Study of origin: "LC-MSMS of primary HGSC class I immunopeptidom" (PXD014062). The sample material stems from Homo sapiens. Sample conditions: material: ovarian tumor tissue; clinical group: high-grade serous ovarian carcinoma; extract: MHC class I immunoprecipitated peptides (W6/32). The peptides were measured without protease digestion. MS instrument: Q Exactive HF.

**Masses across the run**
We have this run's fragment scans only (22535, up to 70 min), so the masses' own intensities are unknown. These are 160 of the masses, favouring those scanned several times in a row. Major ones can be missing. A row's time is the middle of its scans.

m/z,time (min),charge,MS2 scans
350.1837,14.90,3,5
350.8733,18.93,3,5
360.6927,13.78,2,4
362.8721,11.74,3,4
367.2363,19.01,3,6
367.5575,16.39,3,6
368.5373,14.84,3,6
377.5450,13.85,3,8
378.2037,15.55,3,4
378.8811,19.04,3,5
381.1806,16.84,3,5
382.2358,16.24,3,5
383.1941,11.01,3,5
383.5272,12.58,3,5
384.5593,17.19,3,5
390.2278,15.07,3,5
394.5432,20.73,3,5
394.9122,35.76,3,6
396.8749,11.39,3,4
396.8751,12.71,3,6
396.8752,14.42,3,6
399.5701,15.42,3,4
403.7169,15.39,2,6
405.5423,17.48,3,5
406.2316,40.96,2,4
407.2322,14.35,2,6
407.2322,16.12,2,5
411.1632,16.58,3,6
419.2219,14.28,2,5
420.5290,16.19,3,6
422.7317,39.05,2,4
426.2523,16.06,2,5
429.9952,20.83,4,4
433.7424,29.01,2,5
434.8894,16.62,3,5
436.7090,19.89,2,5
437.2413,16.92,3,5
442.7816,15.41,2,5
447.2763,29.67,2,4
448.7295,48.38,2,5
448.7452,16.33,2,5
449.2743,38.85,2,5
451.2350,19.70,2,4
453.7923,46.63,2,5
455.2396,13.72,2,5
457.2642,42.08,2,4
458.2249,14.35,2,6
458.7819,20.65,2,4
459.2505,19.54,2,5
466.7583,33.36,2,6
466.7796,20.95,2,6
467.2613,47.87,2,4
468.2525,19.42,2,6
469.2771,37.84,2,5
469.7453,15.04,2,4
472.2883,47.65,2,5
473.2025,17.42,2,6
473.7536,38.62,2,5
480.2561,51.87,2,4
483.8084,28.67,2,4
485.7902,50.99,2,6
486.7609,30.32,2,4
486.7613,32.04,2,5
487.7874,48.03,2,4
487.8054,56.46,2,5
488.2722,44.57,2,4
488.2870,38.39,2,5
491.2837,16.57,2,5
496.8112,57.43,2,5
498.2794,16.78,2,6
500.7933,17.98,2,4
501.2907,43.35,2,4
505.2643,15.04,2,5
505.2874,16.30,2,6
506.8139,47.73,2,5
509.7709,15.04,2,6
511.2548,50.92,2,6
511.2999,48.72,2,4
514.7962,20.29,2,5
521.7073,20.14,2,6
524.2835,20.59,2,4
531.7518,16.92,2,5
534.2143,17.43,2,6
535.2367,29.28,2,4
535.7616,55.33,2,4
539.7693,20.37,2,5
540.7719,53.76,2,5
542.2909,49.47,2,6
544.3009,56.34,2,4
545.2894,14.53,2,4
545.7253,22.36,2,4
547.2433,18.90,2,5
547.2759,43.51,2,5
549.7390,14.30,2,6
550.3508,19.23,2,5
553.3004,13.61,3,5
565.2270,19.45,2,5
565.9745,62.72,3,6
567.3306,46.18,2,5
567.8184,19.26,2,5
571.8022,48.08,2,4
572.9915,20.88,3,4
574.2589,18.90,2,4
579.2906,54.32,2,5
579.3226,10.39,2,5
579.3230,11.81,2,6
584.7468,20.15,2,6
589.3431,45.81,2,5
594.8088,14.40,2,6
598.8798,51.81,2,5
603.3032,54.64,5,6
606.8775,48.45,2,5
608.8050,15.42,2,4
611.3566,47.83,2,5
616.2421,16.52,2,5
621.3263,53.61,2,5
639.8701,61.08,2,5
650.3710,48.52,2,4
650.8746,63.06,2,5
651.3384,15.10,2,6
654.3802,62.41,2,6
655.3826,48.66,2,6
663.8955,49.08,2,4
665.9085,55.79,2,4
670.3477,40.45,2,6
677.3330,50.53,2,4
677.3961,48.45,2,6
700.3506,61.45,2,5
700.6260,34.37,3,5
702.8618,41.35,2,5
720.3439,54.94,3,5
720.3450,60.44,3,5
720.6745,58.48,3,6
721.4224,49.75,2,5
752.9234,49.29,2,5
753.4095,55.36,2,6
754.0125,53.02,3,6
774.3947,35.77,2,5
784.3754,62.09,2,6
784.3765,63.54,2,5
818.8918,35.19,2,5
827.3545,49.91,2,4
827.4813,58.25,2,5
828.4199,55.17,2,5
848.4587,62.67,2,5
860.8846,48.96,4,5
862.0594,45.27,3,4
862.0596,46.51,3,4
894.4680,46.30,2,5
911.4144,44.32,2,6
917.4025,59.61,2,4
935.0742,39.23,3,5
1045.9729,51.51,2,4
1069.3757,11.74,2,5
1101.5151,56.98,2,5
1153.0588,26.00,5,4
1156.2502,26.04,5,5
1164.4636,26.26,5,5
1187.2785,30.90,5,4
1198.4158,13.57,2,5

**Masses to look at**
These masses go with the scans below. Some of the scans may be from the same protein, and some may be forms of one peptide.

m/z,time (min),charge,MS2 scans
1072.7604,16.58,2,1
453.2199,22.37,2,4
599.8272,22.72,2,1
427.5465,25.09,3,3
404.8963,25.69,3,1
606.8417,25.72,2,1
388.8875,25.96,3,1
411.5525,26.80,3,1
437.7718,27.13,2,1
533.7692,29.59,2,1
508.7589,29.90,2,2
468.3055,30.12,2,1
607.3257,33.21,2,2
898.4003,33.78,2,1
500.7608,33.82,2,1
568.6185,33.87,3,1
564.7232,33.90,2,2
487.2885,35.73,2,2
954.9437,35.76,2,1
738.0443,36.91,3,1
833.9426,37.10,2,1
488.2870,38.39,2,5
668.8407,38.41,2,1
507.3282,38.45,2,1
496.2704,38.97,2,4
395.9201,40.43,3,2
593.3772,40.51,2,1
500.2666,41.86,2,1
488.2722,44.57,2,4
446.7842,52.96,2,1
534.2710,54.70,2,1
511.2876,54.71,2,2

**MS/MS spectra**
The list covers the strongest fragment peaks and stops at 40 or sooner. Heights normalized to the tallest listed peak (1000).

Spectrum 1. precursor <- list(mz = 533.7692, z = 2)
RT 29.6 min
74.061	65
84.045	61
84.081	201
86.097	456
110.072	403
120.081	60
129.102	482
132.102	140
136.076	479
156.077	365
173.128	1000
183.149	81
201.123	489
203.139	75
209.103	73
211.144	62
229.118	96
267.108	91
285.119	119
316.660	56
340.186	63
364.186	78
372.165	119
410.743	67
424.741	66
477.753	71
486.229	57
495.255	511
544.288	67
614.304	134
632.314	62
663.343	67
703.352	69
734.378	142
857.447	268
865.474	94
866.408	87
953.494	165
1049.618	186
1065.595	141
Ranked matches:
1. SLYAHPIEH (firm)
From: Fatty acid hydroxylase domain-containing protein 2 (FAXDC2, Q96IV6)
Fragment ions:
74.061	65 <?>
84.045	61 <imm. E-H2O>
84.081	201 <?>
86.097	456 <imm. L/I>
110.072	403 <imm. H>
120.081	60 <?>
129.102	482 <?>
132.102	140 <?>
136.076	479 <imm. Y>
156.077	365 <y1>
173.128	1000 <a2>
183.149	81 <int. PI-CO>
201.123	489 <b2>
203.139	75 <?>
209.103	73 <int. AH>
211.144	62 <int. PI>
229.118	96 <?>
267.108	91 <y2-H2O>
285.119	119 <y2>
316.660	56 <y5^2>
340.186	63 <int. PIE>
364.186	78 <b3>
372.165	119 <int. YAH>
410.743	67 <?>
424.741	66 <?>
477.753	71 <?>
486.229	57 <?>
495.255	511 <y4>
544.288	67 <?>
614.304	134 <y5-H2O>
632.314	62 <y5>
663.343	67 <?>
703.352	69 <y6>
734.378	142 <?>
857.447	268 <?>
865.474	94 <?>
866.408	87 <y7>
953.494	165 <?>
1049.618	186 <?>
1065.595	141 <?>

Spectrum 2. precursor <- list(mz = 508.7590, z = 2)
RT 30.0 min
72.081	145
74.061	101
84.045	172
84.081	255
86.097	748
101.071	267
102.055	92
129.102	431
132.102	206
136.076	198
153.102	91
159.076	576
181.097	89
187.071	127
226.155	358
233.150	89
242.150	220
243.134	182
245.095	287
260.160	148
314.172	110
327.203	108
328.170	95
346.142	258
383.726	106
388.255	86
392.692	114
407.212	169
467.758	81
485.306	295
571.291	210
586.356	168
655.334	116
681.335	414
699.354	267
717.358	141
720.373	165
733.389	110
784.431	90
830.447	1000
Ranked matches:
1. DAPM(ox)TPKQI (firm)
From: Polycomb group protein ASXL1 (ASXL1, Q8IXJ9)
Fragment ions:
72.081	145 <?>
74.061	101 <imm. T>
84.045	172 <imm. Q-NH3>
84.081	255 <imm. K-NH3>
86.097	748 <imm. L/I>
101.071	267 <imm. Q>
102.055	92 <?>
129.102	431 <?>
132.102	206 <y1>
136.076	198 <?>
153.102	91 <?>
159.076	576 <a2>
181.097	89 <?>
187.071	127 <b2>
226.155	358 <int. PK>
233.150	89 <?>
242.150	220 <y2-H2O>
243.134	182 <y2-NH3>
245.095	287 <int. PM(ox)>
260.160	148 <y2>
314.172	110 <?>
327.203	108 <int. TPK>
328.170	95 <?>
346.142	258 <int. PM(ox)T>
383.726	106 <?>
388.255	86 <y3>
392.692	114 <?>
407.212	169 <y7-NH3^2>
467.758	81 <?>
485.306	295 <y4>
571.291	210 <int. PM(ox)TPK>
586.356	168 <y5>
655.334	116 <?>
681.335	414 <?>
699.354	267 <?>
717.358	141 <?>
720.373	165 <?>
733.389	110 <y6>
784.431	90 <?>
830.447	1000 <y7>

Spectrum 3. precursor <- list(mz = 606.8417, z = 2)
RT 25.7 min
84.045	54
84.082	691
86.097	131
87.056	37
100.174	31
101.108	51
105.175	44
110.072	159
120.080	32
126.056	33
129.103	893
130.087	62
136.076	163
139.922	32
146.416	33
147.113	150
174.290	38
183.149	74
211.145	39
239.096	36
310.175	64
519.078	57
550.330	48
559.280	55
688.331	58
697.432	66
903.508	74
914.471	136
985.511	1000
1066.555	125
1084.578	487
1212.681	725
Ranked matches:
1. KVAGERYVYK (firm)
From: ETS translocation variant 4 (ETV4, P43268) (or a close relative)
Fragment ions:
84.045	54 <imm. E-H2O>
84.082	691 <imm. K-NH3>
86.097	131 <?>
87.056	37 <?>
100.174	31 <?>
101.108	51 <a1>
105.175	44 <?>
110.072	159 <?>
120.080	32 <?>
126.056	33 <?>
129.103	893 <y1-H2O>
130.087	62 <y1-NH3>
136.076	163 <imm. Y>
139.922	32 <?>
146.416	33 <?>
147.113	150 <y1>
174.290	38 <?>
183.149	74 <?>
211.145	39 <b2-NH3>
239.096	36 <?>
310.175	64 <y2>
519.078	57 <?>
550.330	48 <?>
559.280	55 <?>
688.331	58 <?>
697.432	66 <?>
903.508	74 <b8>
914.471	136 <y7>
985.511	1000 <y8>
1066.555	125 <b9>
1084.578	487 <y9>
1212.681	725 <p>

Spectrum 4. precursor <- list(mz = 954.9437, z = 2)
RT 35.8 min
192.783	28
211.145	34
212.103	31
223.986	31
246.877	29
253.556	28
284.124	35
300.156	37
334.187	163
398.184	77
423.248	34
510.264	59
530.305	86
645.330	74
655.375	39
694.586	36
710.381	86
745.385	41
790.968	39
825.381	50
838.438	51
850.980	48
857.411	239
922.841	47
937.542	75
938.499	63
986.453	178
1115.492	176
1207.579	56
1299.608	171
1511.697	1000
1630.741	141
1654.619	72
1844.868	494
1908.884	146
Ranked matches:
1. LM(ox)HPDALEEPDDQNRI (good)
From: Low affinity immunoglobulin gamma Fc region receptor II-b (FCGR2B, P31994)
Fragment ions:
192.783	28 <?>
211.145	34 <?>
212.103	31 <?>
223.986	31 <?>
246.877	29 <?>
253.556	28 <?>
284.124	35 <int. PDA>
300.156	37 <int. DAL>
334.187	163 <b3-CH4SO>
398.184	77 <b3>
423.248	34 <?>
510.264	59 <?>
530.305	86 <y4>
645.330	74 <y5>
655.375	39 <?>
694.586	36 <?>
710.381	86 <?>
745.385	41 <?>
790.968	39 <?>
825.381	50 <?>
838.438	51 <?>
850.980	48 <?>
857.411	239 <y7>
922.841	47 <?>
937.542	75 <?>
938.499	63 <?>
986.453	178 <y8>
1115.492	176 <y9>
1207.579	56 <?>
1299.608	171 <y11>
1511.697	1000 <y13>
1630.741	141 <y14-H2O>
1654.619	72 <?>
1844.868	494 <?>
1908.884	146 <p>

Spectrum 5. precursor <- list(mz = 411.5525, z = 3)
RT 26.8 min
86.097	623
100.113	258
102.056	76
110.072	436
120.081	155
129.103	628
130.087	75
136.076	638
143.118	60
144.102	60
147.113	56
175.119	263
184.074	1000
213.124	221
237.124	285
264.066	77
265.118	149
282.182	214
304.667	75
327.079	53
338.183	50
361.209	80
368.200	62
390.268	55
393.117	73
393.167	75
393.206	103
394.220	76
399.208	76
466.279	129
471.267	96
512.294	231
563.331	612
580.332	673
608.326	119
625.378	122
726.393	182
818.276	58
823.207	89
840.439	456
Ranked matches:
1. KTYNYPKYR (firm)
From: Cyclin-dependent kinase 16 (CDK16, Q00536)
Fragment ions:
86.097	623 <?>
100.113	258 <?>
102.056	76 <?>
110.072	436 <?>
120.081	155 <?>
129.103	628 <?>
130.087	75 <?>
136.076	638 <imm. Y>
143.118	60 <?>
144.102	60 <?>
147.113	56 <?>
175.119	263 <y1>
184.074	1000 <?>
213.124	221 <b2-NH3>
237.124	285 <?>
264.066	77 <?>
265.118	149 <?>
282.182	214 <?>
304.667	75 <?>
327.079	53 <?>
338.183	50 <y2>
361.209	80 <?>
368.200	62 <?>
390.268	55 <?>
393.117	73 <?>
393.167	75 <?>
393.206	103 <?>
394.220	76 <?>
399.208	76 <?>
466.279	129 <y3>
471.267	96 <?>
512.294	231 <?>
563.331	612 <y4>
580.332	673 <?>
608.326	119 <?>
625.378	122 <?>
726.393	182 <y5>
818.276	58 <?>
823.207	89 <?>
840.439	456 <y6>

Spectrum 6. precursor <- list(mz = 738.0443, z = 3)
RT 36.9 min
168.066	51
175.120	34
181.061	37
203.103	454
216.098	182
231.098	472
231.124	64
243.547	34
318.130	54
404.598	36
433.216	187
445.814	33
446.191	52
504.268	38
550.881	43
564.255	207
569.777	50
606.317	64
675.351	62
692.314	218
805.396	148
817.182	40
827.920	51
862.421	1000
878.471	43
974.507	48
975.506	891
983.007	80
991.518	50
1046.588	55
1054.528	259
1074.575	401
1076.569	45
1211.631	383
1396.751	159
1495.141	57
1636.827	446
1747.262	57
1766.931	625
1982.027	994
Ranked matches:
1. TESQLQEGKHVIGLQMGSNR (firm)
From: Transgelin (TAGLN, Q01995)
Fragment ions:
168.066	51 <?>
175.120	34 <y1>
181.061	37 <?>
203.103	454 <a2>
216.098	182 <int. SQ>
231.098	472 <b2>
231.124	64 <?>
243.547	34 <?>
318.130	54 <b3>
404.598	36 <?>
433.216	187 <y4>
445.814	33 <?>
446.191	52 <b4>
504.268	38 <?>
550.881	43 <?>
564.255	207 <y5>
569.777	50 <b10^2>
606.317	64 <y11^2>
675.351	62 <?>
692.314	218 <y6>
805.396	148 <y7>
817.182	40 <?>
827.920	51 <?>
862.421	1000 <y8>
878.471	43 <?>
974.507	48 <?>
975.506	891 <y9>
983.007	80 <y18-NH3^2>
991.518	50 <y18^2>
1046.588	55 <?>
1054.528	259 <?>
1074.575	401 <y10>
1076.569	45 <?>
1211.631	383 <y11>
1396.751	159 <y13>
1495.141	57 <?>
1636.827	446 <y15-NH3>
1747.262	57 <?>
1766.931	625 <y16>
1982.027	994 <y18>

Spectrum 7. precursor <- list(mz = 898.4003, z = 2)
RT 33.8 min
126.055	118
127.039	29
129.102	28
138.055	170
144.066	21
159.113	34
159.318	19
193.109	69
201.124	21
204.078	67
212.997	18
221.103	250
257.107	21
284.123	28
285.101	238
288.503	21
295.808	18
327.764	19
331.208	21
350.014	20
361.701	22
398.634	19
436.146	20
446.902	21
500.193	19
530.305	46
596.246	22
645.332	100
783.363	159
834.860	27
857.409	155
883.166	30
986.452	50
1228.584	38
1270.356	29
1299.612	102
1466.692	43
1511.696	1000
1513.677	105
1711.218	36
Against scan 4, this peptide measures about 113.09 Da lighter. Shared peaks include scan 4's y4, y5, y7, y8, y11 and y13. Moved by the same mass: that scan's b3 to 285.101 (b2 here).
Ranked matches:
1. M(ox)HPDALEEPDDQNRI (firm)
From: Low affinity immunoglobulin gamma Fc region receptor II-b (FCGR2B, P31994)
Fragment ions:
126.055	118 <?>
127.039	29 <?>
129.102	28 <?>
138.055	170 <?>
144.066	21 <?>
159.113	34 <?>
159.318	19 <?>
193.109	69 <?>
201.124	21 <?>
204.078	67 <?>
212.997	18 <?>
221.103	250 <b2-CH4SO>
257.107	21 <a2>
284.123	28 <int. PDA>
285.101	238 <b2>
288.503	21 <?>
295.808	18 <?>
327.764	19 <?>
331.208	21 <?>
350.014	20 <?>
361.701	22 <?>
398.634	19 <?>
436.146	20 <?>
446.902	21 <?>
500.193	19 <?>
530.305	46 <y4>
596.246	22 <?>
645.332	100 <y5>
783.363	159 <?>
834.860	27 <?>
857.409	155 <y7>
883.166	30 <?>
986.452	50 <y8>
1228.584	38 <y10>
1270.356	29 <?>
1299.612	102 <y11>
1466.692	43 <?>
1511.696	1000 <y13>
1513.677	105 <?>
1711.218	36 <?>

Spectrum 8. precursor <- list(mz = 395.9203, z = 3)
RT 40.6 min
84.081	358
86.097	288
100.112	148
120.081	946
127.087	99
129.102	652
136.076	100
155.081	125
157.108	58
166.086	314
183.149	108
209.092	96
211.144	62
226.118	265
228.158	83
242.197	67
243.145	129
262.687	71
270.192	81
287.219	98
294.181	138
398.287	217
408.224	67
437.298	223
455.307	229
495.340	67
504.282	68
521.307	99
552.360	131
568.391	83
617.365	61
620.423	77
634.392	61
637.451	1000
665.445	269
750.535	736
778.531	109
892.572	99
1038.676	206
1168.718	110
Ranked matches:
1. RLKGPLLNKF (firm)
From: Complement C3 (C3, P01024)
Fragment ions:
84.081	358 <imm. K-NH3>
86.097	288 <imm. L/I>
100.112	148 <?>
120.081	946 <imm. F>
127.087	99 <b2-NH3^2>
129.102	652 <?>
136.076	100 <?>
155.081	125 <int. GP>
157.108	58 <?>
166.086	314 <y1>
183.149	108 <int. PL-CO>
209.092	96 <?>
211.144	62 <int. PL>
226.118	265 <?>
228.158	83 <b4^2>
242.197	67 <a2>
243.145	129 <int. NK>
262.687	71 <?>
270.192	81 <b2>
287.219	98 <?>
294.181	138 <y2>
398.287	217 <b3>
408.224	67 <y3>
437.298	223 <b4-H2O>
455.307	229 <b4>
495.340	67 <?>
504.282	68 <y4-NH3>
521.307	99 <y4>
552.360	131 <b5>
568.391	83 <?>
617.365	61 <y5-NH3>
620.423	77 <?>
634.392	61 <y5>
637.451	1000 <a6>
665.445	269 <b6>
750.535	736 <a7>
778.531	109 <b7>
892.572	99 <b8>
1038.676	206 <?>
1168.718	110 <?>

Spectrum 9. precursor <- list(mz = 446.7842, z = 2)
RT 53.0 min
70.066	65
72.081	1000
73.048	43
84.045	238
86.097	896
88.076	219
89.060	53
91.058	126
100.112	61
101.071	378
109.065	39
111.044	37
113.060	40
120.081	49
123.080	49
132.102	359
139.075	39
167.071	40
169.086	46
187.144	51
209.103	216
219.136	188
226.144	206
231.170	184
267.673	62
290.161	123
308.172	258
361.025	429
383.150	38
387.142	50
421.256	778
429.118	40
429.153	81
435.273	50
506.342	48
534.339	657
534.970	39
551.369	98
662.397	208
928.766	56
Ranked matches:
1. HAVLLQVI (firm)
From: Solute carrier family 38 member 10 (SLC38A10, Q9HBR0)
Fragment ions:
70.066	65 <?>
72.081	1000 <imm. V>
73.048	43 <?>
84.045	238 <imm. Q-NH3>
86.097	896 <imm. L/I>
88.076	219 <?>
89.060	53 <?>
91.058	126 <?>
100.112	61 <?>
101.071	378 <imm. Q>
109.065	39 <?>
111.044	37 <?>
113.060	40 <?>
120.081	49 <?>
123.080	49 <?>
132.102	359 <y1>
139.075	39 <?>
167.071	40 <?>
169.086	46 <?>
187.144	51 <?>
209.103	216 <b2>
219.136	188 <?>
226.144	206 <?>
231.170	184 <y2>
267.673	62 <b5^2>
290.161	123 <b3-H2O>
308.172	258 <b3>
361.025	429 <?>
383.150	38 <?>
387.142	50 <?>
421.256	778 <b4>
429.118	40 <?>
429.153	81 <?>
435.273	50 <?>
506.342	48 <a5>
534.339	657 <b5>
534.970	39 <?>
551.369	98 <?>
662.397	208 <b6>
928.766	56 <?>

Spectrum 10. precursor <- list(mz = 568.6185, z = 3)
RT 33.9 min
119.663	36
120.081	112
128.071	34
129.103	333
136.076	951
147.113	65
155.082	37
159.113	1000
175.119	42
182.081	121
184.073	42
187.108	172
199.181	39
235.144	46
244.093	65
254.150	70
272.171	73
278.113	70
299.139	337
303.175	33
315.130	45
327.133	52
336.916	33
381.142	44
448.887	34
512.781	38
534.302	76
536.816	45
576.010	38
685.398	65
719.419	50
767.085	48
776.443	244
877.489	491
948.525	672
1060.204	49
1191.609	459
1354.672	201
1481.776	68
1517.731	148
Ranked matches:
1. SVYYNEATGGKYVPR (firm)
From: Tubulin beta chain (TUBB, P07437)
Fragment ions:
119.663	36 <?>
120.081	112 <?>
128.071	34 <?>
129.103	333 <?>
136.076	951 <imm. Y>
147.113	65 <?>
155.082	37 <?>
159.113	1000 <a2>
175.119	42 <y1>
182.081	121 <?>
184.073	42 <?>
187.108	172 <b2>
199.181	39 <?>
235.144	46 <?>
244.093	65 <int. NE>
254.150	70 <?>
272.171	73 <y2>
278.113	70 <int. YN>
299.139	337 <int. YY-CO>
303.175	33 <?>
315.130	45 <int. NEA>
327.133	52 <int. YY>
336.916	33 <?>
381.142	44 <?>
448.887	34 <?>
512.781	38 <?>
534.302	76 <y4>
536.816	45 <?>
576.010	38 <?>
685.398	65 <?>
719.419	50 <y6>
767.085	48 <?>
776.443	244 <y7>
877.489	491 <y8>
948.525	672 <y9>
1060.204	49 <?>
1191.609	459 <y11>
1354.672	201 <y12>
1481.776	68 <?>
1517.731	148 <y13>

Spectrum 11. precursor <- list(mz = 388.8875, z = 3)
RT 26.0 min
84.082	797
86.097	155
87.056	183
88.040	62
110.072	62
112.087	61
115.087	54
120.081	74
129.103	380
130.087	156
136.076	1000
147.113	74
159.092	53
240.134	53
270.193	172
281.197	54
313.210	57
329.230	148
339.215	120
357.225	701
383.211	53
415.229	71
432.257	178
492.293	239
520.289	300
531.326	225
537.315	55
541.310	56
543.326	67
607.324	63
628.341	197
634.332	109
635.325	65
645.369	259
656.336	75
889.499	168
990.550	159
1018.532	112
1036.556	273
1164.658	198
Ranked matches:
1. RLSYNVREK (firm)
From: Serine/arginine-rich splicing factor 6 (SRSF6, Q13247)
Fragment ions:
84.082	797 <imm. K-NH3>
86.097	155 <imm. L/I>
87.056	183 <imm. N>
88.040	62 <?>
110.072	62 <?>
112.087	61 <imm. R-NH3>
115.087	54 <?>
120.081	74 <?>
129.103	380 <y1-H2O>
130.087	156 <y1-NH3>
136.076	1000 <imm. Y>
147.113	74 <y1>
159.092	53 <?>
240.134	53 <?>
270.193	172 <b2>
281.197	54 <?>
313.210	57 <?>
329.230	148 <a3>
339.215	120 <b3-H2O>
357.225	701 <b3>
383.211	53 <p-NH3^3>
415.229	71 <y3-NH3>
432.257	178 <y3>
492.293	239 <a4>
520.289	300 <b4>
531.326	225 <y4>
537.315	55 <?>
541.310	56 <?>
543.326	67 <?>
607.324	63 <?>
628.341	197 <y5-NH3>
634.332	109 <b5>
635.325	65 <?>
645.369	259 <y5>
656.336	75 <?>
889.499	168 <b7>
990.550	159 <?>
1018.532	112 <?>
1036.556	273 <?>
1164.658	198 <?>

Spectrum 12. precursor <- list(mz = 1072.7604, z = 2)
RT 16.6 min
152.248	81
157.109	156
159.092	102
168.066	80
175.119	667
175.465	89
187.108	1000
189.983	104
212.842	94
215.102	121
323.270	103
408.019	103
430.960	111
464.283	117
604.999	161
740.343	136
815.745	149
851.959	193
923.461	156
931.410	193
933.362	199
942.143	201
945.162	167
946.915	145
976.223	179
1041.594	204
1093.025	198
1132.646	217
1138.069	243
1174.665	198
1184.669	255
Ranked matches: none found

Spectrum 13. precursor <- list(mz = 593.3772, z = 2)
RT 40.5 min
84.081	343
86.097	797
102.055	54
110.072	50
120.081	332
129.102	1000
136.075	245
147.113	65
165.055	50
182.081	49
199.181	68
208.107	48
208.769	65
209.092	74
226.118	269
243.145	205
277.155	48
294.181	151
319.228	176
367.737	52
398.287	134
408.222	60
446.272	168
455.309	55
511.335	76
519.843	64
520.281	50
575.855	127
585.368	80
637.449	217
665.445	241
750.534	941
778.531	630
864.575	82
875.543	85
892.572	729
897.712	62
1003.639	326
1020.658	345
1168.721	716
Same neutral mass as scan 8, in a different charge state and at about the same time. The peaks in common include that scan's b3, b4, b6, b7, b8, y2 and y3.
Ranked matches:
1. RLKGPLLNKF (firm)
From: Complement C3 (C3, P01024)
Fragment ions:
84.081	343 <imm. K-NH3>
86.097	797 <imm. L/I>
102.055	54 <?>
110.072	50 <?>
120.081	332 <imm. F>
129.102	1000 <?>
136.075	245 <?>
147.113	65 <?>
165.055	50 <?>
182.081	49 <?>
199.181	68 <?>
208.107	48 <?>
208.769	65 <?>
209.092	74 <?>
226.118	269 <?>
243.145	205 <int. NK>
277.155	48 <y2-NH3>
294.181	151 <y2>
319.228	176 <?>
367.737	52 <?>
398.287	134 <b3>
408.222	60 <y3>
446.272	168 <?>
455.309	55 <b4>
511.335	76 <?>
519.843	64 <?>
520.281	50 <?>
575.855	127 <?>
585.368	80 <?>
637.449	217 <a6>
665.445	241 <b6>
750.534	941 <a7>
778.531	630 <b7>
864.575	82 <a8>
875.543	85 <b8-NH3>
892.572	729 <b8>
897.712	62 <?>
1003.639	326 <b9-NH3>
1020.658	345 <b9>
1168.721	716 <?>

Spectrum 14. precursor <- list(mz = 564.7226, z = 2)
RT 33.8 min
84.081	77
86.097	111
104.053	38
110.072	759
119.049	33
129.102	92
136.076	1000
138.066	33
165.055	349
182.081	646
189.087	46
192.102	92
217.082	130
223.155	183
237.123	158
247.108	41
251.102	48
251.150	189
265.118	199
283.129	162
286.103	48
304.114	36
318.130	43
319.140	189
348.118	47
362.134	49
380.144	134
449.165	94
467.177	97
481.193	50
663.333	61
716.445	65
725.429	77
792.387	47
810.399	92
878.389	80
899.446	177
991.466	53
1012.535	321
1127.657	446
Ranked matches:
1. YTDSYTDTY (good)
From: Protein SON (SON, P18583)
Fragment ions:
84.081	77 <?>
86.097	111 <?>
104.053	38 <?>
110.072	759 <?>
119.049	33 <?>
129.102	92 <?>
136.076	1000 <imm. Y>
138.066	33 <?>
165.055	349 <?>
182.081	646 <y1>
189.087	46 <?>
192.102	92 <?>
217.082	130 <?>
223.155	183 <?>
237.123	158 <a2>
247.108	41 <b2-H2O>
251.102	48 <?>
251.150	189 <?>
265.118	199 <b2>
283.129	162 <y2>
286.103	48 <int. TDS-H2O>
304.114	36 <int. TDS>
318.130	43 <int. TDT>
319.140	189 <?>
348.118	47 <?>
362.134	49 <b3-H2O>
380.144	134 <b3>
449.165	94 <b4-H2O>
467.177	97 <b4>
481.193	50 <y4-H2O>
663.333	61 <?>
716.445	65 <?>
725.429	77 <?>
792.387	47 <?>
810.399	92 <?>
878.389	80 <?>
899.446	177 <?>
991.466	53 <?>
1012.535	321 <?>
1127.657	446 <?>

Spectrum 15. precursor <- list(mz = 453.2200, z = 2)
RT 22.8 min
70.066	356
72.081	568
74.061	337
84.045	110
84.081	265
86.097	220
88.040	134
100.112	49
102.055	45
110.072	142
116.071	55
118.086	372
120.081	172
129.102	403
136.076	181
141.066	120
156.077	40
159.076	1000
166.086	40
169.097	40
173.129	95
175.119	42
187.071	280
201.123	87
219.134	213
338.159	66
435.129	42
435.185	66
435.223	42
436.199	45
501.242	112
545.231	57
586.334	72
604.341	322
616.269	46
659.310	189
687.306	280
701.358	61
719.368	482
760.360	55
Ranked matches:
1. DADSRAATV (firm)
From: SH3 and multiple ankyrin repeat domains protein 3 (SHANK3, Q9BYB0)
Fragment ions:
70.066	356 <?>
72.081	568 <imm. V>
74.061	337 <imm. T>
84.045	110 <?>
84.081	265 <?>
86.097	220 <?>
88.040	134 <a1>
100.112	49 <?>
102.055	45 <?>
110.072	142 <?>
116.071	55 <?>
118.086	372 <y1>
120.081	172 <?>
129.102	403 <?>
136.076	181 <?>
141.066	120 <?>
156.077	40 <?>
159.076	1000 <a2>
166.086	40 <?>
169.097	40 <?>
173.129	95 <?>
175.119	42 <?>
187.071	280 <b2>
201.123	87 <y2-H2O>
219.134	213 <y2>
338.159	66 <?>
435.129	42 <?>
435.185	66 <?>
435.223	42 <?>
436.199	45 <?>
501.242	112 <?>
545.231	57 <b5>
586.334	72 <y6-H2O>
604.341	322 <y6>
616.269	46 <b6>
659.310	189 <a7>
687.306	280 <b7>
701.358	61 <y7-H2O>
719.368	482 <y7>
760.360	55 <?>

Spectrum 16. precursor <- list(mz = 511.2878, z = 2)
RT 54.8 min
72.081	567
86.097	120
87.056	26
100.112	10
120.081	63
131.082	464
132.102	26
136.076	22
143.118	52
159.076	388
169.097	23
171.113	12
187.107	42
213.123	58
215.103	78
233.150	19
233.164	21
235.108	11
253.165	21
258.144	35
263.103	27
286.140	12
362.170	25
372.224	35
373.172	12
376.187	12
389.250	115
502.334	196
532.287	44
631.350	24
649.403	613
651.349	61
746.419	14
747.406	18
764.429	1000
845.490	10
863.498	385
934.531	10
Ranked matches:
1. SAVDFIRTL (firm)
From: Serine/threonine-protein kinase 17A (STK17A, Q9UEE5)
Fragment ions:
72.081	567 <imm. V>
86.097	120 <imm. L/I>
87.056	26 <?>
100.112	10 <?>
120.081	63 <imm. F>
131.082	464 <a2>
132.102	26 <y1>
136.076	22 <?>
143.118	52 <int. AV-CO>
159.076	388 <b2>
169.097	23 <?>
171.113	12 <int. AV>
187.107	42 <int. VD-CO>
213.123	58 <?>
215.103	78 <int. VD>
233.150	19 <y2>
233.164	21 <?>
235.108	11 <int. DF-CO>
253.165	21 <?>
258.144	35 <b3>
263.103	27 <int. DF>
286.140	12 <int. AVD>
362.170	25 <int. VDF>
372.224	35 <y3-NH3>
373.172	12 <b4>
376.187	12 <int. DFI>
389.250	115 <y3>
502.334	196 <y4>
532.287	44 <int. DFIR>
631.350	24 <?>
649.403	613 <y5>
651.349	61 <?>
746.419	14 <y6-H2O>
747.406	18 <y6-NH3>
764.429	1000 <y6>
845.490	10 <y7-H2O>
863.498	385 <y7>
934.531	10 <y8>

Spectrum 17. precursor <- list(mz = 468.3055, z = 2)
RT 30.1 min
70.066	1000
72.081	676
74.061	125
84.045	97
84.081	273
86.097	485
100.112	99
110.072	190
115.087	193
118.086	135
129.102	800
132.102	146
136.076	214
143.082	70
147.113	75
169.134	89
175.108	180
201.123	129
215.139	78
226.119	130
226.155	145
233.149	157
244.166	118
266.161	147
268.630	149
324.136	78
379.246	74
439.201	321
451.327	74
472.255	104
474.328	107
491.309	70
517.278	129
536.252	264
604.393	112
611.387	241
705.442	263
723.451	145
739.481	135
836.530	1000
Ranked matches:
1. VPKHKLTL (firm)
From: Ubiquitin carboxyl-terminal hydrolase 4 (USP4, Q13107)
Fragment ions:
70.066	1000 <imm. P>
72.081	676 <imm. V>
74.061	125 <imm. T>
84.045	97 <?>
84.081	273 <imm. K-NH3>
86.097	485 <imm. L/I>
100.112	99 <?>
110.072	190 <imm. H>
115.087	193 <?>
118.086	135 <?>
129.102	800 <?>
132.102	146 <y1>
136.076	214 <?>
143.082	70 <?>
147.113	75 <?>
169.134	89 <a2>
175.108	180 <?>
201.123	129 <?>
215.139	78 <y2-H2O>
226.119	130 <?>
226.155	145 <int. PK>
233.149	157 <y2>
244.166	118 <?>
266.161	147 <int. KH>
268.630	149 <?>
324.136	78 <?>
379.246	74 <int. HKL>
439.201	321 <?>
451.327	74 <?>
472.255	104 <?>
474.328	107 <y4>
491.309	70 <int. PKHK>
517.278	129 <?>
536.252	264 <?>
604.393	112 <int. PKHKL>
611.387	241 <y5>
705.442	263 <int. PKHKLT>
723.451	145 <?>
739.481	135 <y6>
836.530	1000 <y7>

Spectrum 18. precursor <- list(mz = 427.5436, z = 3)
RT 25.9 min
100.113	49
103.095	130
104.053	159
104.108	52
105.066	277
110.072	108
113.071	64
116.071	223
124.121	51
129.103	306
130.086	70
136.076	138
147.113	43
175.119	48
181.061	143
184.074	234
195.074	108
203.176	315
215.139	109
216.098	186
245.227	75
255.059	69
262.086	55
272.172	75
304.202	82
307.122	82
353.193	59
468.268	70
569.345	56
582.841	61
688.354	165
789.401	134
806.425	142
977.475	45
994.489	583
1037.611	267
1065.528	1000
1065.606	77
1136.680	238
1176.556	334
Ranked matches:
1. SQAGMTGYGRPR (firm)
From: Transgelin (TAGLN, Q01995)
Fragment ions:
100.113	49 <?>
103.095	130 <?>
104.053	159 <imm. M>
104.108	52 <?>
105.066	277 <?>
110.072	108 <?>
113.071	64 <?>
116.071	223 <?>
124.121	51 <?>
129.103	306 <?>
130.086	70 <?>
136.076	138 <imm. Y>
147.113	43 <?>
175.119	48 <y1>
181.061	143 <?>
184.074	234 <?>
195.074	108 <?>
203.176	315 <?>
215.139	109 <?>
216.098	186 <b2>
245.227	75 <?>
255.059	69 <?>
262.086	55 <?>
272.172	75 <y2>
304.202	82 <?>
307.122	82 <?>
353.193	59 <y6^2>
468.268	70 <y4-NH3>
569.345	56 <?>
582.841	61 <?>
688.354	165 <y6-NH3>
789.401	134 <y7-NH3>
806.425	142 <y7>
977.475	45 <?>
994.489	583 <y9>
1037.611	267 <?>
1065.528	1000 <y10>
1065.606	77 <?>
1136.680	238 <?>
1176.556	334 <y11-NH3>

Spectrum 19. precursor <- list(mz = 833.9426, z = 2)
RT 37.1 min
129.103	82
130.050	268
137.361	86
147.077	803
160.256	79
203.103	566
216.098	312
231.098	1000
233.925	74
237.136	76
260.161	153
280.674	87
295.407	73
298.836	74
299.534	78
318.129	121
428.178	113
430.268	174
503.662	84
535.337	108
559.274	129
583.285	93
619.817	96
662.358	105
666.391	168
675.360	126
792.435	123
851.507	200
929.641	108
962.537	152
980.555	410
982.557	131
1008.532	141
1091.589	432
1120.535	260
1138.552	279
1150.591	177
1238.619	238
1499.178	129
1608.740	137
Against scan 6, this peptide measures about 545.24 Da lighter. The peaks in common include that scan's b2 and b3. Moved by the same mass: scan 6's y6 to 147.077 (y1 here), y7 to 260.161 (y2 here), y9 to 430.268 (y4 here), y11 to 666.391 (y6 here), y13 to 851.507 (y8 here).
Ranked matches:
1. TESQLQEGKHVIGLQ (firm)
From: Transgelin (TAGLN, Q01995)
Fragment ions:
129.103	82 <?>
130.050	268 <y1-NH3>
137.361	86 <?>
147.077	803 <y1>
160.256	79 <?>
203.103	566 <a2>
216.098	312 <int. SQ>
231.098	1000 <b2>
233.925	74 <?>
237.136	76 <int. HV>
260.161	153 <y2>
280.674	87 <?>
295.407	73 <?>
298.836	74 <?>
299.534	78 <?>
318.129	121 <b3>
428.178	113 <b4-H2O>
430.268	174 <y4>
503.662	84 <?>
535.337	108 <?>
559.274	129 <b5>
583.285	93 <?>
619.817	96 <?>
662.358	105 <?>
666.391	168 <y6>
675.360	126 <?>
792.435	123 <?>
851.507	200 <y8>
929.641	108 <?>
962.537	152 <y9-H2O>
980.555	410 <y9>
982.557	131 <?>
1008.532	141 <?>
1091.589	432 <y10-NH3>
1120.535	260 <b10-H2O>
1138.552	279 <b10>
1150.591	177 <?>
1238.619	238 <?>
1499.178	129 <?>
1608.740	137 <?>

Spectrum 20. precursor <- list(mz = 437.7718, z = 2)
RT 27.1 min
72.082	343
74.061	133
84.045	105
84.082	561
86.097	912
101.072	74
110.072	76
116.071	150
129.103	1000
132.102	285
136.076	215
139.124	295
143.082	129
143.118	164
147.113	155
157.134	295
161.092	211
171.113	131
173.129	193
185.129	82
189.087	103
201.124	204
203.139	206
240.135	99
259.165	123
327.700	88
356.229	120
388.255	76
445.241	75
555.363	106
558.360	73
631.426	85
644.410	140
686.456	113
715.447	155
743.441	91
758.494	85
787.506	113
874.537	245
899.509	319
Ranked matches:
1. STKQKVAL (firm)
From: Inactive tyrosine-protein kinase 7 (PTK7, Q13308)
Fragment ions:
72.082	343 <imm. V>
74.061	133 <imm. T>
84.045	105 <imm. Q-NH3>
84.082	561 <imm. K-NH3>
86.097	912 <imm. L/I>
101.072	74 <imm. Q>
110.072	76 <?>
116.071	150 <?>
129.103	1000 <?>
132.102	285 <y1>
136.076	215 <?>
139.124	295 <?>
143.082	129 <?>
143.118	164 <?>
147.113	155 <?>
157.134	295 <?>
161.092	211 <a2>
171.113	131 <?>
173.129	193 <?>
185.129	82 <y2-H2O>
189.087	103 <b2>
201.124	204 <?>
203.139	206 <y2>
240.135	99 <?>
259.165	123 <?>
327.700	88 <b6-H2O^2>
356.229	120 <int. QKV>
388.255	76 <?>
445.241	75 <b4>
555.363	106 <?>
558.360	73 <y5>
631.426	85 <?>
644.410	140 <?>
686.456	113 <y6>
715.447	155 <a7>
743.441	91 <b7>
758.494	85 <?>
787.506	113 <y7>
874.537	245 <p>
899.509	319 <?>

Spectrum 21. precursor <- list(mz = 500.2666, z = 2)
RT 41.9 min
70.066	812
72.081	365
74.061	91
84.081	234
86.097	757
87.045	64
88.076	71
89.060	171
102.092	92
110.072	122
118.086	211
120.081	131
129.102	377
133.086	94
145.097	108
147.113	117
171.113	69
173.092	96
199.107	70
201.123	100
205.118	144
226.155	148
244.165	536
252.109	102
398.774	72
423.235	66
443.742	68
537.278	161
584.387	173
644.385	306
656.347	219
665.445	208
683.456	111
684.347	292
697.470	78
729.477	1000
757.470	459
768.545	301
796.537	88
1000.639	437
Ranked matches:
1. TAIHNFPTV (firm)
From: Protein PRRC2C (PRRC2C, Q9Y520)
Fragment ions:
70.066	812 <imm. P>
72.081	365 <imm. V>
74.061	91 <a1>
84.081	234 <?>
86.097	757 <imm. L/I>
87.045	64 <?>
88.076	71 <?>
89.060	171 <?>
102.092	92 <?>
110.072	122 <imm. H>
118.086	211 <y1>
120.081	131 <imm. F>
129.102	377 <?>
133.086	94 <?>
145.097	108 <a2>
147.113	117 <?>
171.113	69 <?>
173.092	96 <b2>
199.107	70 <?>
201.123	100 <y2-H2O>
205.118	144 <?>
226.155	148 <?>
244.165	536 <?>
252.109	102 <?>
398.774	72 <?>
423.235	66 <b4>
443.742	68 <?>
537.278	161 <b5>
584.387	173 <?>
644.385	306 <?>
656.347	219 <a6>
665.445	208 <?>
683.456	111 <?>
684.347	292 <b6>
697.470	78 <?>
729.477	1000 <?>
757.470	459 <?>
768.545	301 <?>
796.537	88 <?>
1000.639	437 <?>

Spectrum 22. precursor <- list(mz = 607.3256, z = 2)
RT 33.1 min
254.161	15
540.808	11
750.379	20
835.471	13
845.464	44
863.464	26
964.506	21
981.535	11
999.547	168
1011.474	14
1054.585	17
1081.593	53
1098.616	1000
Ranked matches:
1. DPRHGRYLTV (tentative)
From: Tubulin beta chain (TUBB, P07437) (or a close relative), if the peptide is right
Fragment ions:
254.161	15 <int. PR>
540.808	11 <y9-H2O^2>
750.379	20 <?>
835.471	13 <?>
845.464	44 <y7>
863.464	26 <?>
964.506	21 <?>
981.535	11 <?>
999.547	168 <?>
1011.474	14 <?>
1054.585	17 <?>
1081.593	53 <y9-NH3>
1098.616	1000 <y9>

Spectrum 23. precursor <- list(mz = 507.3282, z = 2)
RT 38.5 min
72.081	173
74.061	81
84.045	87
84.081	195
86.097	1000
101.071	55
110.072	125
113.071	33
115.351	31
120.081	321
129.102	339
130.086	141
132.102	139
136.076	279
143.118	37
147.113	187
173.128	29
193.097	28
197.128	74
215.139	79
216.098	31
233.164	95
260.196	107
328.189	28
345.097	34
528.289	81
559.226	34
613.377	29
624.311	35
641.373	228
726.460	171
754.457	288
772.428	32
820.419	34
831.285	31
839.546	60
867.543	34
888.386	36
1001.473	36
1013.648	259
Ranked matches: unassigned

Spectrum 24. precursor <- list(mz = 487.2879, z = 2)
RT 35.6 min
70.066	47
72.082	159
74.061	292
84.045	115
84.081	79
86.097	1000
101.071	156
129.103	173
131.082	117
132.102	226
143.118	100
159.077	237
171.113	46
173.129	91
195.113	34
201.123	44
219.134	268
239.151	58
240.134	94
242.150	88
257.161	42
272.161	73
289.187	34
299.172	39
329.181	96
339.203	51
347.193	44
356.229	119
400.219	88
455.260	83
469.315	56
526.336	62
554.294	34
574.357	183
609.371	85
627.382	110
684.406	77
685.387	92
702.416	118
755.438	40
Ranked matches:
1. TGLQKVQSL (firm)
From: Caveolae-associated protein 3 (CAVIN3, Q969G5)
Fragment ions:
70.066	47 <?>
72.082	159 <imm. V>
74.061	292 <a1>
84.045	115 <imm. Q-NH3>
84.081	79 <imm. K-NH3>
86.097	1000 <imm. L/I>
101.071	156 <imm. Q>
129.103	173 <?>
131.082	117 <a2>
132.102	226 <y1>
143.118	100 <int. GL-CO>
159.077	237 <b2>
171.113	46 <int. GL>
173.129	91 <?>
195.113	34 <?>
201.123	44 <y2-H2O>
219.134	268 <y2>
239.151	58 <?>
240.134	94 <?>
242.150	88 <int. LQ>
257.161	42 <int. QK>
272.161	73 <b3>
289.187	34 <?>
299.172	39 <int. GLQ>
329.181	96 <y3-H2O>
339.203	51 <?>
347.193	44 <y3>
356.229	119 <int. QKV>
400.219	88 <b4>
455.260	83 <?>
469.315	56 <int. LQKV>
526.336	62 <?>
554.294	34 <?>
574.357	183 <y5>
609.371	85 <b6-H2O>
627.382	110 <b6>
684.406	77 <y6-H2O>
685.387	92 <y6-NH3>
702.416	118 <y6>
755.438	40 <b7>

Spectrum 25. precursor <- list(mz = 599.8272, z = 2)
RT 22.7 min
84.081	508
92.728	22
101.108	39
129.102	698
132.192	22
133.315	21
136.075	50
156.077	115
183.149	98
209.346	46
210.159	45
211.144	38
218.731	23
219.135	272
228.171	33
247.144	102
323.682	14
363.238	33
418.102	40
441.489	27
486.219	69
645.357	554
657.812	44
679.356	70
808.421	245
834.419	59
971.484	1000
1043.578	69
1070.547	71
Ranked matches:
1. KVYYPVRHH (firm)
From: Transformation/transcription domain-associated protein (TRRAP, Q9Y4A5)
Fragment ions:
84.081	508 <imm. K-NH3>
92.728	22 <?>
101.108	39 <a1>
129.102	698 <?>
132.192	22 <?>
133.315	21 <?>
136.075	50 <imm. Y>
156.077	115 <y1>
183.149	98 <?>
209.346	46 <?>
210.159	45 <b2-H2O>
211.144	38 <b2-NH3>
218.731	23 <?>
219.135	272 <?>
228.171	33 <b2>
247.144	102 <?>
323.682	14 <?>
363.238	33 <a3>
418.102	40 <?>
441.489	27 <?>
486.219	69 <?>
645.357	554 <y5>
657.812	44 <?>
679.356	70 <?>
808.421	245 <y6>
834.419	59 <?>
971.484	1000 <y7>
1043.578	69 <b8>
1070.547	71 <y8>

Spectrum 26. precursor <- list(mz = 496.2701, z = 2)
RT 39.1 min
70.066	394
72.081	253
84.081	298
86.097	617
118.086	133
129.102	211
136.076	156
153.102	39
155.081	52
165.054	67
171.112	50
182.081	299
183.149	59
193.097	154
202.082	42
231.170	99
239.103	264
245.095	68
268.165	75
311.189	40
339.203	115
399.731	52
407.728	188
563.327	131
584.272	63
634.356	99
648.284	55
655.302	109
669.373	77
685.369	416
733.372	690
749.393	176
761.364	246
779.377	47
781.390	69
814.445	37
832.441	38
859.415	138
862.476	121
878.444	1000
Ranked matches:
1. IPM(ox)GKSMLV (good)
From: Insulin-like growth factor 2 (IGF2, P01344)
Fragment ions:
70.066	394 <imm. P>
72.081	253 <imm. V>
84.081	298 <imm. K-NH3>
86.097	617 <imm. L/I>
118.086	133 <y1>
129.102	211 <?>
136.076	156 <?>
153.102	39 <?>
155.081	52 <?>
165.054	67 <?>
171.112	50 <?>
182.081	299 <?>
183.149	59 <a2>
193.097	154 <?>
202.082	42 <?>
231.170	99 <y2>
239.103	264 <?>
245.095	68 <int. PM(ox)>
268.165	75 <?>
311.189	40 <?>
339.203	115 <?>
399.731	52 <?>
407.728	188 <?>
563.327	131 <?>
584.272	63 <?>
634.356	99 <y6>
648.284	55 <int. PM(ox)GKSM>
655.302	109 <?>
669.373	77 <?>
685.369	416 <?>
733.372	690 <a7>
749.393	176 <?>
761.364	246 <b7>
779.377	47 <?>
781.390	69 <y7>
814.445	37 <y8-CH4SO>
832.441	38 <?>
859.415	138 <?>
862.476	121 <?>
878.444	1000 <y8>

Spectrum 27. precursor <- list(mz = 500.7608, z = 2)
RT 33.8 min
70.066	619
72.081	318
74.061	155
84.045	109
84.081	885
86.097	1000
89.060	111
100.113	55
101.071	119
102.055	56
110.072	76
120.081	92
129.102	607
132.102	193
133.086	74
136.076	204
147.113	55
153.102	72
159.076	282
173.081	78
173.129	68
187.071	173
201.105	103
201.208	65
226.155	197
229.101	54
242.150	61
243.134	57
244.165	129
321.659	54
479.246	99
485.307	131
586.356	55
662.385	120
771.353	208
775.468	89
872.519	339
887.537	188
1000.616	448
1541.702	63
Against scan 2, the neutral mass is about 16.00 Da lighter. Shared peaks include that scan's b2, y1, y4 and y5.
Ranked matches:
1. DAPMTPKQI (firm)
From: Polycomb group protein ASXL1 (ASXL1, Q8IXJ9)
Fragment ions:
70.066	619 <imm. P>
72.081	318 <?>
74.061	155 <imm. T>
84.045	109 <imm. Q-NH3>
84.081	885 <imm. K-NH3>
86.097	1000 <imm. L/I>
89.060	111 <?>
100.113	55 <?>
101.071	119 <imm. Q>
102.055	56 <?>
110.072	76 <?>
120.081	92 <?>
129.102	607 <?>
132.102	193 <y1>
133.086	74 <?>
136.076	204 <?>
147.113	55 <?>
153.102	72 <?>
159.076	282 <a2>
173.081	78 <?>
173.129	68 <?>
187.071	173 <b2>
201.105	103 <?>
201.208	65 <?>
226.155	197 <?>
229.101	54 <?>
242.150	61 <y2-H2O>
243.134	57 <y2-NH3>
244.165	129 <?>
321.659	54 <?>
479.246	99 <?>
485.307	131 <y4>
586.356	55 <y5>
662.385	120 <?>
771.353	208 <?>
775.468	89 <?>
872.519	339 <?>
887.537	188 <?>
1000.616	448 <?>
1541.702	63 <?>

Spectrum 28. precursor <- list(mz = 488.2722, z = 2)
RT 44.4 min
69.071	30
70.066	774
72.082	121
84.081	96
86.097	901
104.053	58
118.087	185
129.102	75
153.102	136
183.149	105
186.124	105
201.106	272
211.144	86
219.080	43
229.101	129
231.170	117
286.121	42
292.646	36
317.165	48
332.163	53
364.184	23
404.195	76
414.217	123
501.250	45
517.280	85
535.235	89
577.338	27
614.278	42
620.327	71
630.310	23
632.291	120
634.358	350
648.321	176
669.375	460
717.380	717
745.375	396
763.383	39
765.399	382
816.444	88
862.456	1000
Relative to scan 26, this peptide measures about 16.00 Da lighter. Shared peaks include that scan's y1, y2 and y6. Moved by the same mass: scan 26's b7 to 745.375, y7 to 765.399, y8 to 862.456.
Ranked matches:
1. IPMGKSMLV (good)
From: Insulin-like growth factor 2 (IGF2, P01344)
Fragment ions:
69.071	30 <?>
70.066	774 <imm. P>
72.082	121 <imm. V>
84.081	96 <imm. K-NH3>
86.097	901 <imm. L/I>
104.053	58 <imm. M>
118.087	185 <y1>
129.102	75 <?>
153.102	136 <?>
183.149	105 <a2>
186.124	105 <int. GK>
201.106	272 <int. PM-CO>
211.144	86 <b2>
219.080	43 <int. SM>
229.101	129 <int. PM>
231.170	117 <y2>
286.121	42 <int. PMG>
292.646	36 <?>
317.165	48 <int. MGK>
332.163	53 <int. SML>
364.184	23 <b7-H2O^2>
404.195	76 <int. MGKS>
414.217	123 <int. PMGK>
501.250	45 <int. PMGKS>
517.280	85 <?>
535.235	89 <?>
577.338	27 <y5>
614.278	42 <?>
620.327	71 <?>
630.310	23 <?>
632.291	120 <int. PMGKSM>
634.358	350 <y6>
648.321	176 <?>
669.375	460 <?>
717.380	717 <a7>
745.375	396 <b7>
763.383	39 <?>
765.399	382 <y7>
816.444	88 <?>
862.456	1000 <y8>

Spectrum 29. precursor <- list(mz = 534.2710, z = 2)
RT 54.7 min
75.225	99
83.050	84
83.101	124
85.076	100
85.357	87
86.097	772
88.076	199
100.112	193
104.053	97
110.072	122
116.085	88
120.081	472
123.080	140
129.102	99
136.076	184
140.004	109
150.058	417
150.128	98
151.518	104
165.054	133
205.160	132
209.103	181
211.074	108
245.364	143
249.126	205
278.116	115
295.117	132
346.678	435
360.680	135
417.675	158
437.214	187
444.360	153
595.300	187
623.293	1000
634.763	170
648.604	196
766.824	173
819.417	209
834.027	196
Ranked matches:
1. HAVEWPVVM (firm)
From: Serine/threonine-protein kinase ATR (ATR, Q13535)
Fragment ions:
75.225	99 <?>
83.050	84 <?>
83.101	124 <?>
85.076	100 <?>
85.357	87 <?>
86.097	772 <?>
88.076	199 <?>
100.112	193 <?>
104.053	97 <imm. M>
110.072	122 <imm. H>
116.085	88 <?>
120.081	472 <?>
123.080	140 <?>
129.102	99 <?>
136.076	184 <?>
140.004	109 <?>
150.058	417 <y1>
150.128	98 <?>
151.518	104 <?>
165.054	133 <?>
205.160	132 <?>
209.103	181 <b2>
211.074	108 <?>
245.364	143 <?>
249.126	205 <y2>
278.116	115 <?>
295.117	132 <?>
346.678	435 <?>
360.680	135 <b6^2>
417.675	158 <?>
437.214	187 <b4>
444.360	153 <?>
595.300	187 <a5>
623.293	1000 <b5>
634.763	170 <?>
648.604	196 <?>
766.824	173 <?>
819.417	209 <b7>
834.027	196 <?>

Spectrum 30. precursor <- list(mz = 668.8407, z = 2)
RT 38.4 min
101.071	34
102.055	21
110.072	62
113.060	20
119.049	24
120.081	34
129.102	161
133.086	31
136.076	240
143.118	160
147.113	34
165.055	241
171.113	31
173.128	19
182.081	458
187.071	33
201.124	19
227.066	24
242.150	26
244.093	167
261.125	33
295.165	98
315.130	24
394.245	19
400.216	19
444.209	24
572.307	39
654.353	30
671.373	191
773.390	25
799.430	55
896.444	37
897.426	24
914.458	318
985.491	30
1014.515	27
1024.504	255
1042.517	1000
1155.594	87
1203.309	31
Ranked matches:
1. KLDNTVQDAGLY (firm)
From: Ubiquitin carboxyl-terminal hydrolase 4 (USP4, Q13107)
Fragment ions:
101.071	34 <imm. Q>
102.055	21 <?>
110.072	62 <?>
113.060	20 <?>
119.049	24 <?>
120.081	34 <?>
129.102	161 <?>
133.086	31 <?>
136.076	240 <imm. Y>
143.118	160 <int. GL-CO>
147.113	34 <?>
165.055	241 <?>
171.113	31 <int. GL>
173.128	19 <int. TV-CO>
182.081	458 <y1>
187.071	33 <int. DA>
201.124	19 <int. TV>
227.066	24 <?>
242.150	26 <int. AGL>
244.093	167 <int. QD>
261.125	33 <?>
295.165	98 <y2>
315.130	24 <int. QDA>
394.245	19 <?>
400.216	19 <b7^2>
444.209	24 <int. LDNT>
572.307	39 <b5>
654.353	30 <?>
671.373	191 <b6>
773.390	25 <?>
799.430	55 <b7>
896.444	37 <b8-H2O>
897.426	24 <b8-NH3>
914.458	318 <b8>
985.491	30 <b9>
1014.515	27 <a10>
1024.504	255 <b10-H2O>
1042.517	1000 <b10>
1155.594	87 <b11>
1203.309	31 <?>

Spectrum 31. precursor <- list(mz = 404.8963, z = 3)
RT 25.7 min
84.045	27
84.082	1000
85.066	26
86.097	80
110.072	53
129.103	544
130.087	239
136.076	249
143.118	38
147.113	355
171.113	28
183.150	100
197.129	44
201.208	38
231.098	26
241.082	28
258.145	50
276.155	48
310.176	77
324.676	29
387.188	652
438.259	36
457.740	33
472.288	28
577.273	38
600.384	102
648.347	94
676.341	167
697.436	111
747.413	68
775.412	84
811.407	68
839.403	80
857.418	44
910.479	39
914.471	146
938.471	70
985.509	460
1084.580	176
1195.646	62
The same neutral mass as scan 3, at another charge and at about the same time. The peaks in common include scan 3's y1, y2, y7, y8 and y9.
Ranked matches:
1. KVAGERYVYK (firm)
From: ETS translocation variant 4 (ETV4, P43268) (or a close relative)
Fragment ions:
84.045	27 <imm. E-H2O>
84.082	1000 <imm. K-NH3>
85.066	26 <?>
86.097	80 <?>
110.072	53 <?>
129.103	544 <y1-H2O>
130.087	239 <y1-NH3>
136.076	249 <imm. Y>
143.118	38 <?>
147.113	355 <y1>
171.113	28 <?>
183.150	100 <?>
197.129	44 <?>
201.208	38 <?>
231.098	26 <?>
241.082	28 <?>
258.145	50 <?>
276.155	48 <?>
310.176	77 <y2>
324.676	29 <?>
387.188	652 <?>
438.259	36 <?>
457.740	33 <y7^2>
472.288	28 <?>
577.273	38 <?>
600.384	102 <?>
648.347	94 <?>
676.341	167 <?>
697.436	111 <?>
747.413	68 <?>
775.412	84 <?>
811.407	68 <?>
839.403	80 <?>
857.418	44 <?>
910.479	39 <?>
914.471	146 <y7>
938.471	70 <?>
985.509	460 <y8>
1084.580	176 <y9>
1195.646	62 <?>

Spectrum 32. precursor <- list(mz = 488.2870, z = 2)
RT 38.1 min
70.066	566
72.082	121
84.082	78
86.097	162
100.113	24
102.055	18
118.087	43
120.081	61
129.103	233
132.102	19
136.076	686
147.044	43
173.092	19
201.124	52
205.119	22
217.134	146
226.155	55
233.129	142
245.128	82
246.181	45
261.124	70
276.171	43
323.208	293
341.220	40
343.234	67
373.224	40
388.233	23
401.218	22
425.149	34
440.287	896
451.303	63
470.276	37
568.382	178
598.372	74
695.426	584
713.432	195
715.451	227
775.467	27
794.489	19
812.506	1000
Ranked matches:
1. YPFKPPKV (firm)
From: Ubiquitin-conjugating enzyme E2 E1 (UBE2E1, P51965) (or a close relative)
Fragment ions:
70.066	566 <imm. P>
72.082	121 <imm. V>
84.082	78 <imm. K-NH3>
86.097	162 <?>
100.113	24 <?>
102.055	18 <?>
118.087	43 <y1>
120.081	61 <imm. F>
129.103	233 <?>
132.102	19 <?>
136.076	686 <imm. Y>
147.044	43 <?>
173.092	19 <?>
201.124	52 <?>
205.119	22 <?>
217.134	146 <int. PF-CO>
226.155	55 <int. KP>
233.129	142 <a2>
245.128	82 <int. PF>
246.181	45 <y2>
261.124	70 <b2>
276.171	43 <int. FK>
323.208	293 <int. KPP>
341.220	40 <?>
343.234	67 <y3>
373.224	40 <int. PFK>
388.233	23 <?>
401.218	22 <?>
425.149	34 <?>
440.287	896 <y4>
451.303	63 <int. KPPK>
470.276	37 <int. PFKP>
568.382	178 <y5>
598.372	74 <?>
695.426	584 <int. PFKPPK>
713.432	195 <?>
715.451	227 <y6>
775.467	27 <?>
794.489	19 <?>
812.506	1000 <y7>

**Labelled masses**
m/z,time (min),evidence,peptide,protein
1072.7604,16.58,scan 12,unlabelled,-
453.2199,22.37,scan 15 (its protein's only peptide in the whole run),DADSRAATV,SHANK3 (rests on one peptide)
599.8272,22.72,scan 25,KVYYPVRHH,TRRAP
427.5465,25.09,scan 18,SQAGMTGYGRPR,TAGLN
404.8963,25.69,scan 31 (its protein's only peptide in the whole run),KVAGERYVYK,ETV4 (or a close relative) (rests on one peptide)
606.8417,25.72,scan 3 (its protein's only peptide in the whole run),KVAGERYVYK,ETV4 (or a close relative) (rests on one peptide)
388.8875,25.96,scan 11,RLSYNVREK,SRSF6
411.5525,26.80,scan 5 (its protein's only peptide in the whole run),KTYNYPKYR,CDK16 (rests on one peptide)
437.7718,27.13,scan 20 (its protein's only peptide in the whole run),STKQKVAL,PTK7 (rests on one peptide)
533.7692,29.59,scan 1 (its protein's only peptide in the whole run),SLYAHPIEH,FAXDC2 (rests on one peptide)
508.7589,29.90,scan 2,DAPM(ox)TPKQI,ASXL1
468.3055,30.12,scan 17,VPKHKLTL,USP4
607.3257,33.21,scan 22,DPRHGRYLTV (uncertain),"TUBB (or a close relative), if the peptide is right"
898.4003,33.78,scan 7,M(ox)HPDALEEPDDQNRI,FCGR2B
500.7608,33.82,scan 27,DAPMTPKQI,ASXL1
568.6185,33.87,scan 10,SVYYNEATGGKYVPR,TUBB
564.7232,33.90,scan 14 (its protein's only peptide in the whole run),YTDSYTDTY,SON (rests on one peptide)
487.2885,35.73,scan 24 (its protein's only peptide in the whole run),TGLQKVQSL,CAVIN3 (rests on one peptide)
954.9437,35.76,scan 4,LM(ox)HPDALEEPDDQNRI,FCGR2B
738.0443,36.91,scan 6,TESQLQEGKHVIGLQMGSNR,TAGLN
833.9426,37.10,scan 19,TESQLQEGKHVIGLQ,TAGLN
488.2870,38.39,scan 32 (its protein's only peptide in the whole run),YPFKPPKV,UBE2E1 (or a close relative) (rests on one peptide)
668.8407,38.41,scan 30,KLDNTVQDAGLY,USP4
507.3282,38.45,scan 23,unlabelled,-
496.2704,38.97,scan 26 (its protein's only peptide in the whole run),IPM(ox)GKSMLV,IGF2 (rests on one peptide)
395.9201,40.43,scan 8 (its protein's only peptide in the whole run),RLKGPLLNKF,C3 (rests on one peptide)
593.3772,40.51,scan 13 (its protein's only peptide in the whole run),RLKGPLLNKF,C3 (rests on one peptide)
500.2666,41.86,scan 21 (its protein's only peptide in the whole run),TAIHNFPTV,PRRC2C (rests on one peptide)
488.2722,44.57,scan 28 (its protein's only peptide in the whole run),IPMGKSMLV,IGF2 (rests on one peptide)
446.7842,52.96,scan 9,HAVLLQVI,SLC38A10
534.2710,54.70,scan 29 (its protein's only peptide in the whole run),HAVEWPVVM,ATR (rests on one peptide)
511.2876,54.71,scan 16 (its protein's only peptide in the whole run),SAVDFIRTL,STK17A (rests on one peptide)

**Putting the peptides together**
- Scans 4 and 7: 2 peptides of Low affinity immunoglobulin gamma Fc region receptor II-b (FCGR2B, P31994). These scans cover residues 295-310 of its 310 residues.
- Scans 6, 18 and 19: 3 peptides of Transgelin (TAGLN, Q01995). These scans cover residues 164-183 and 186-197 of its 201 residues.
- Scans 17 and 30: 2 peptides of Ubiquitin carboxyl-terminal hydrolase 4 (USP4, Q13107). These scans cover residues 197-208 and 609-616 of its 963 residues.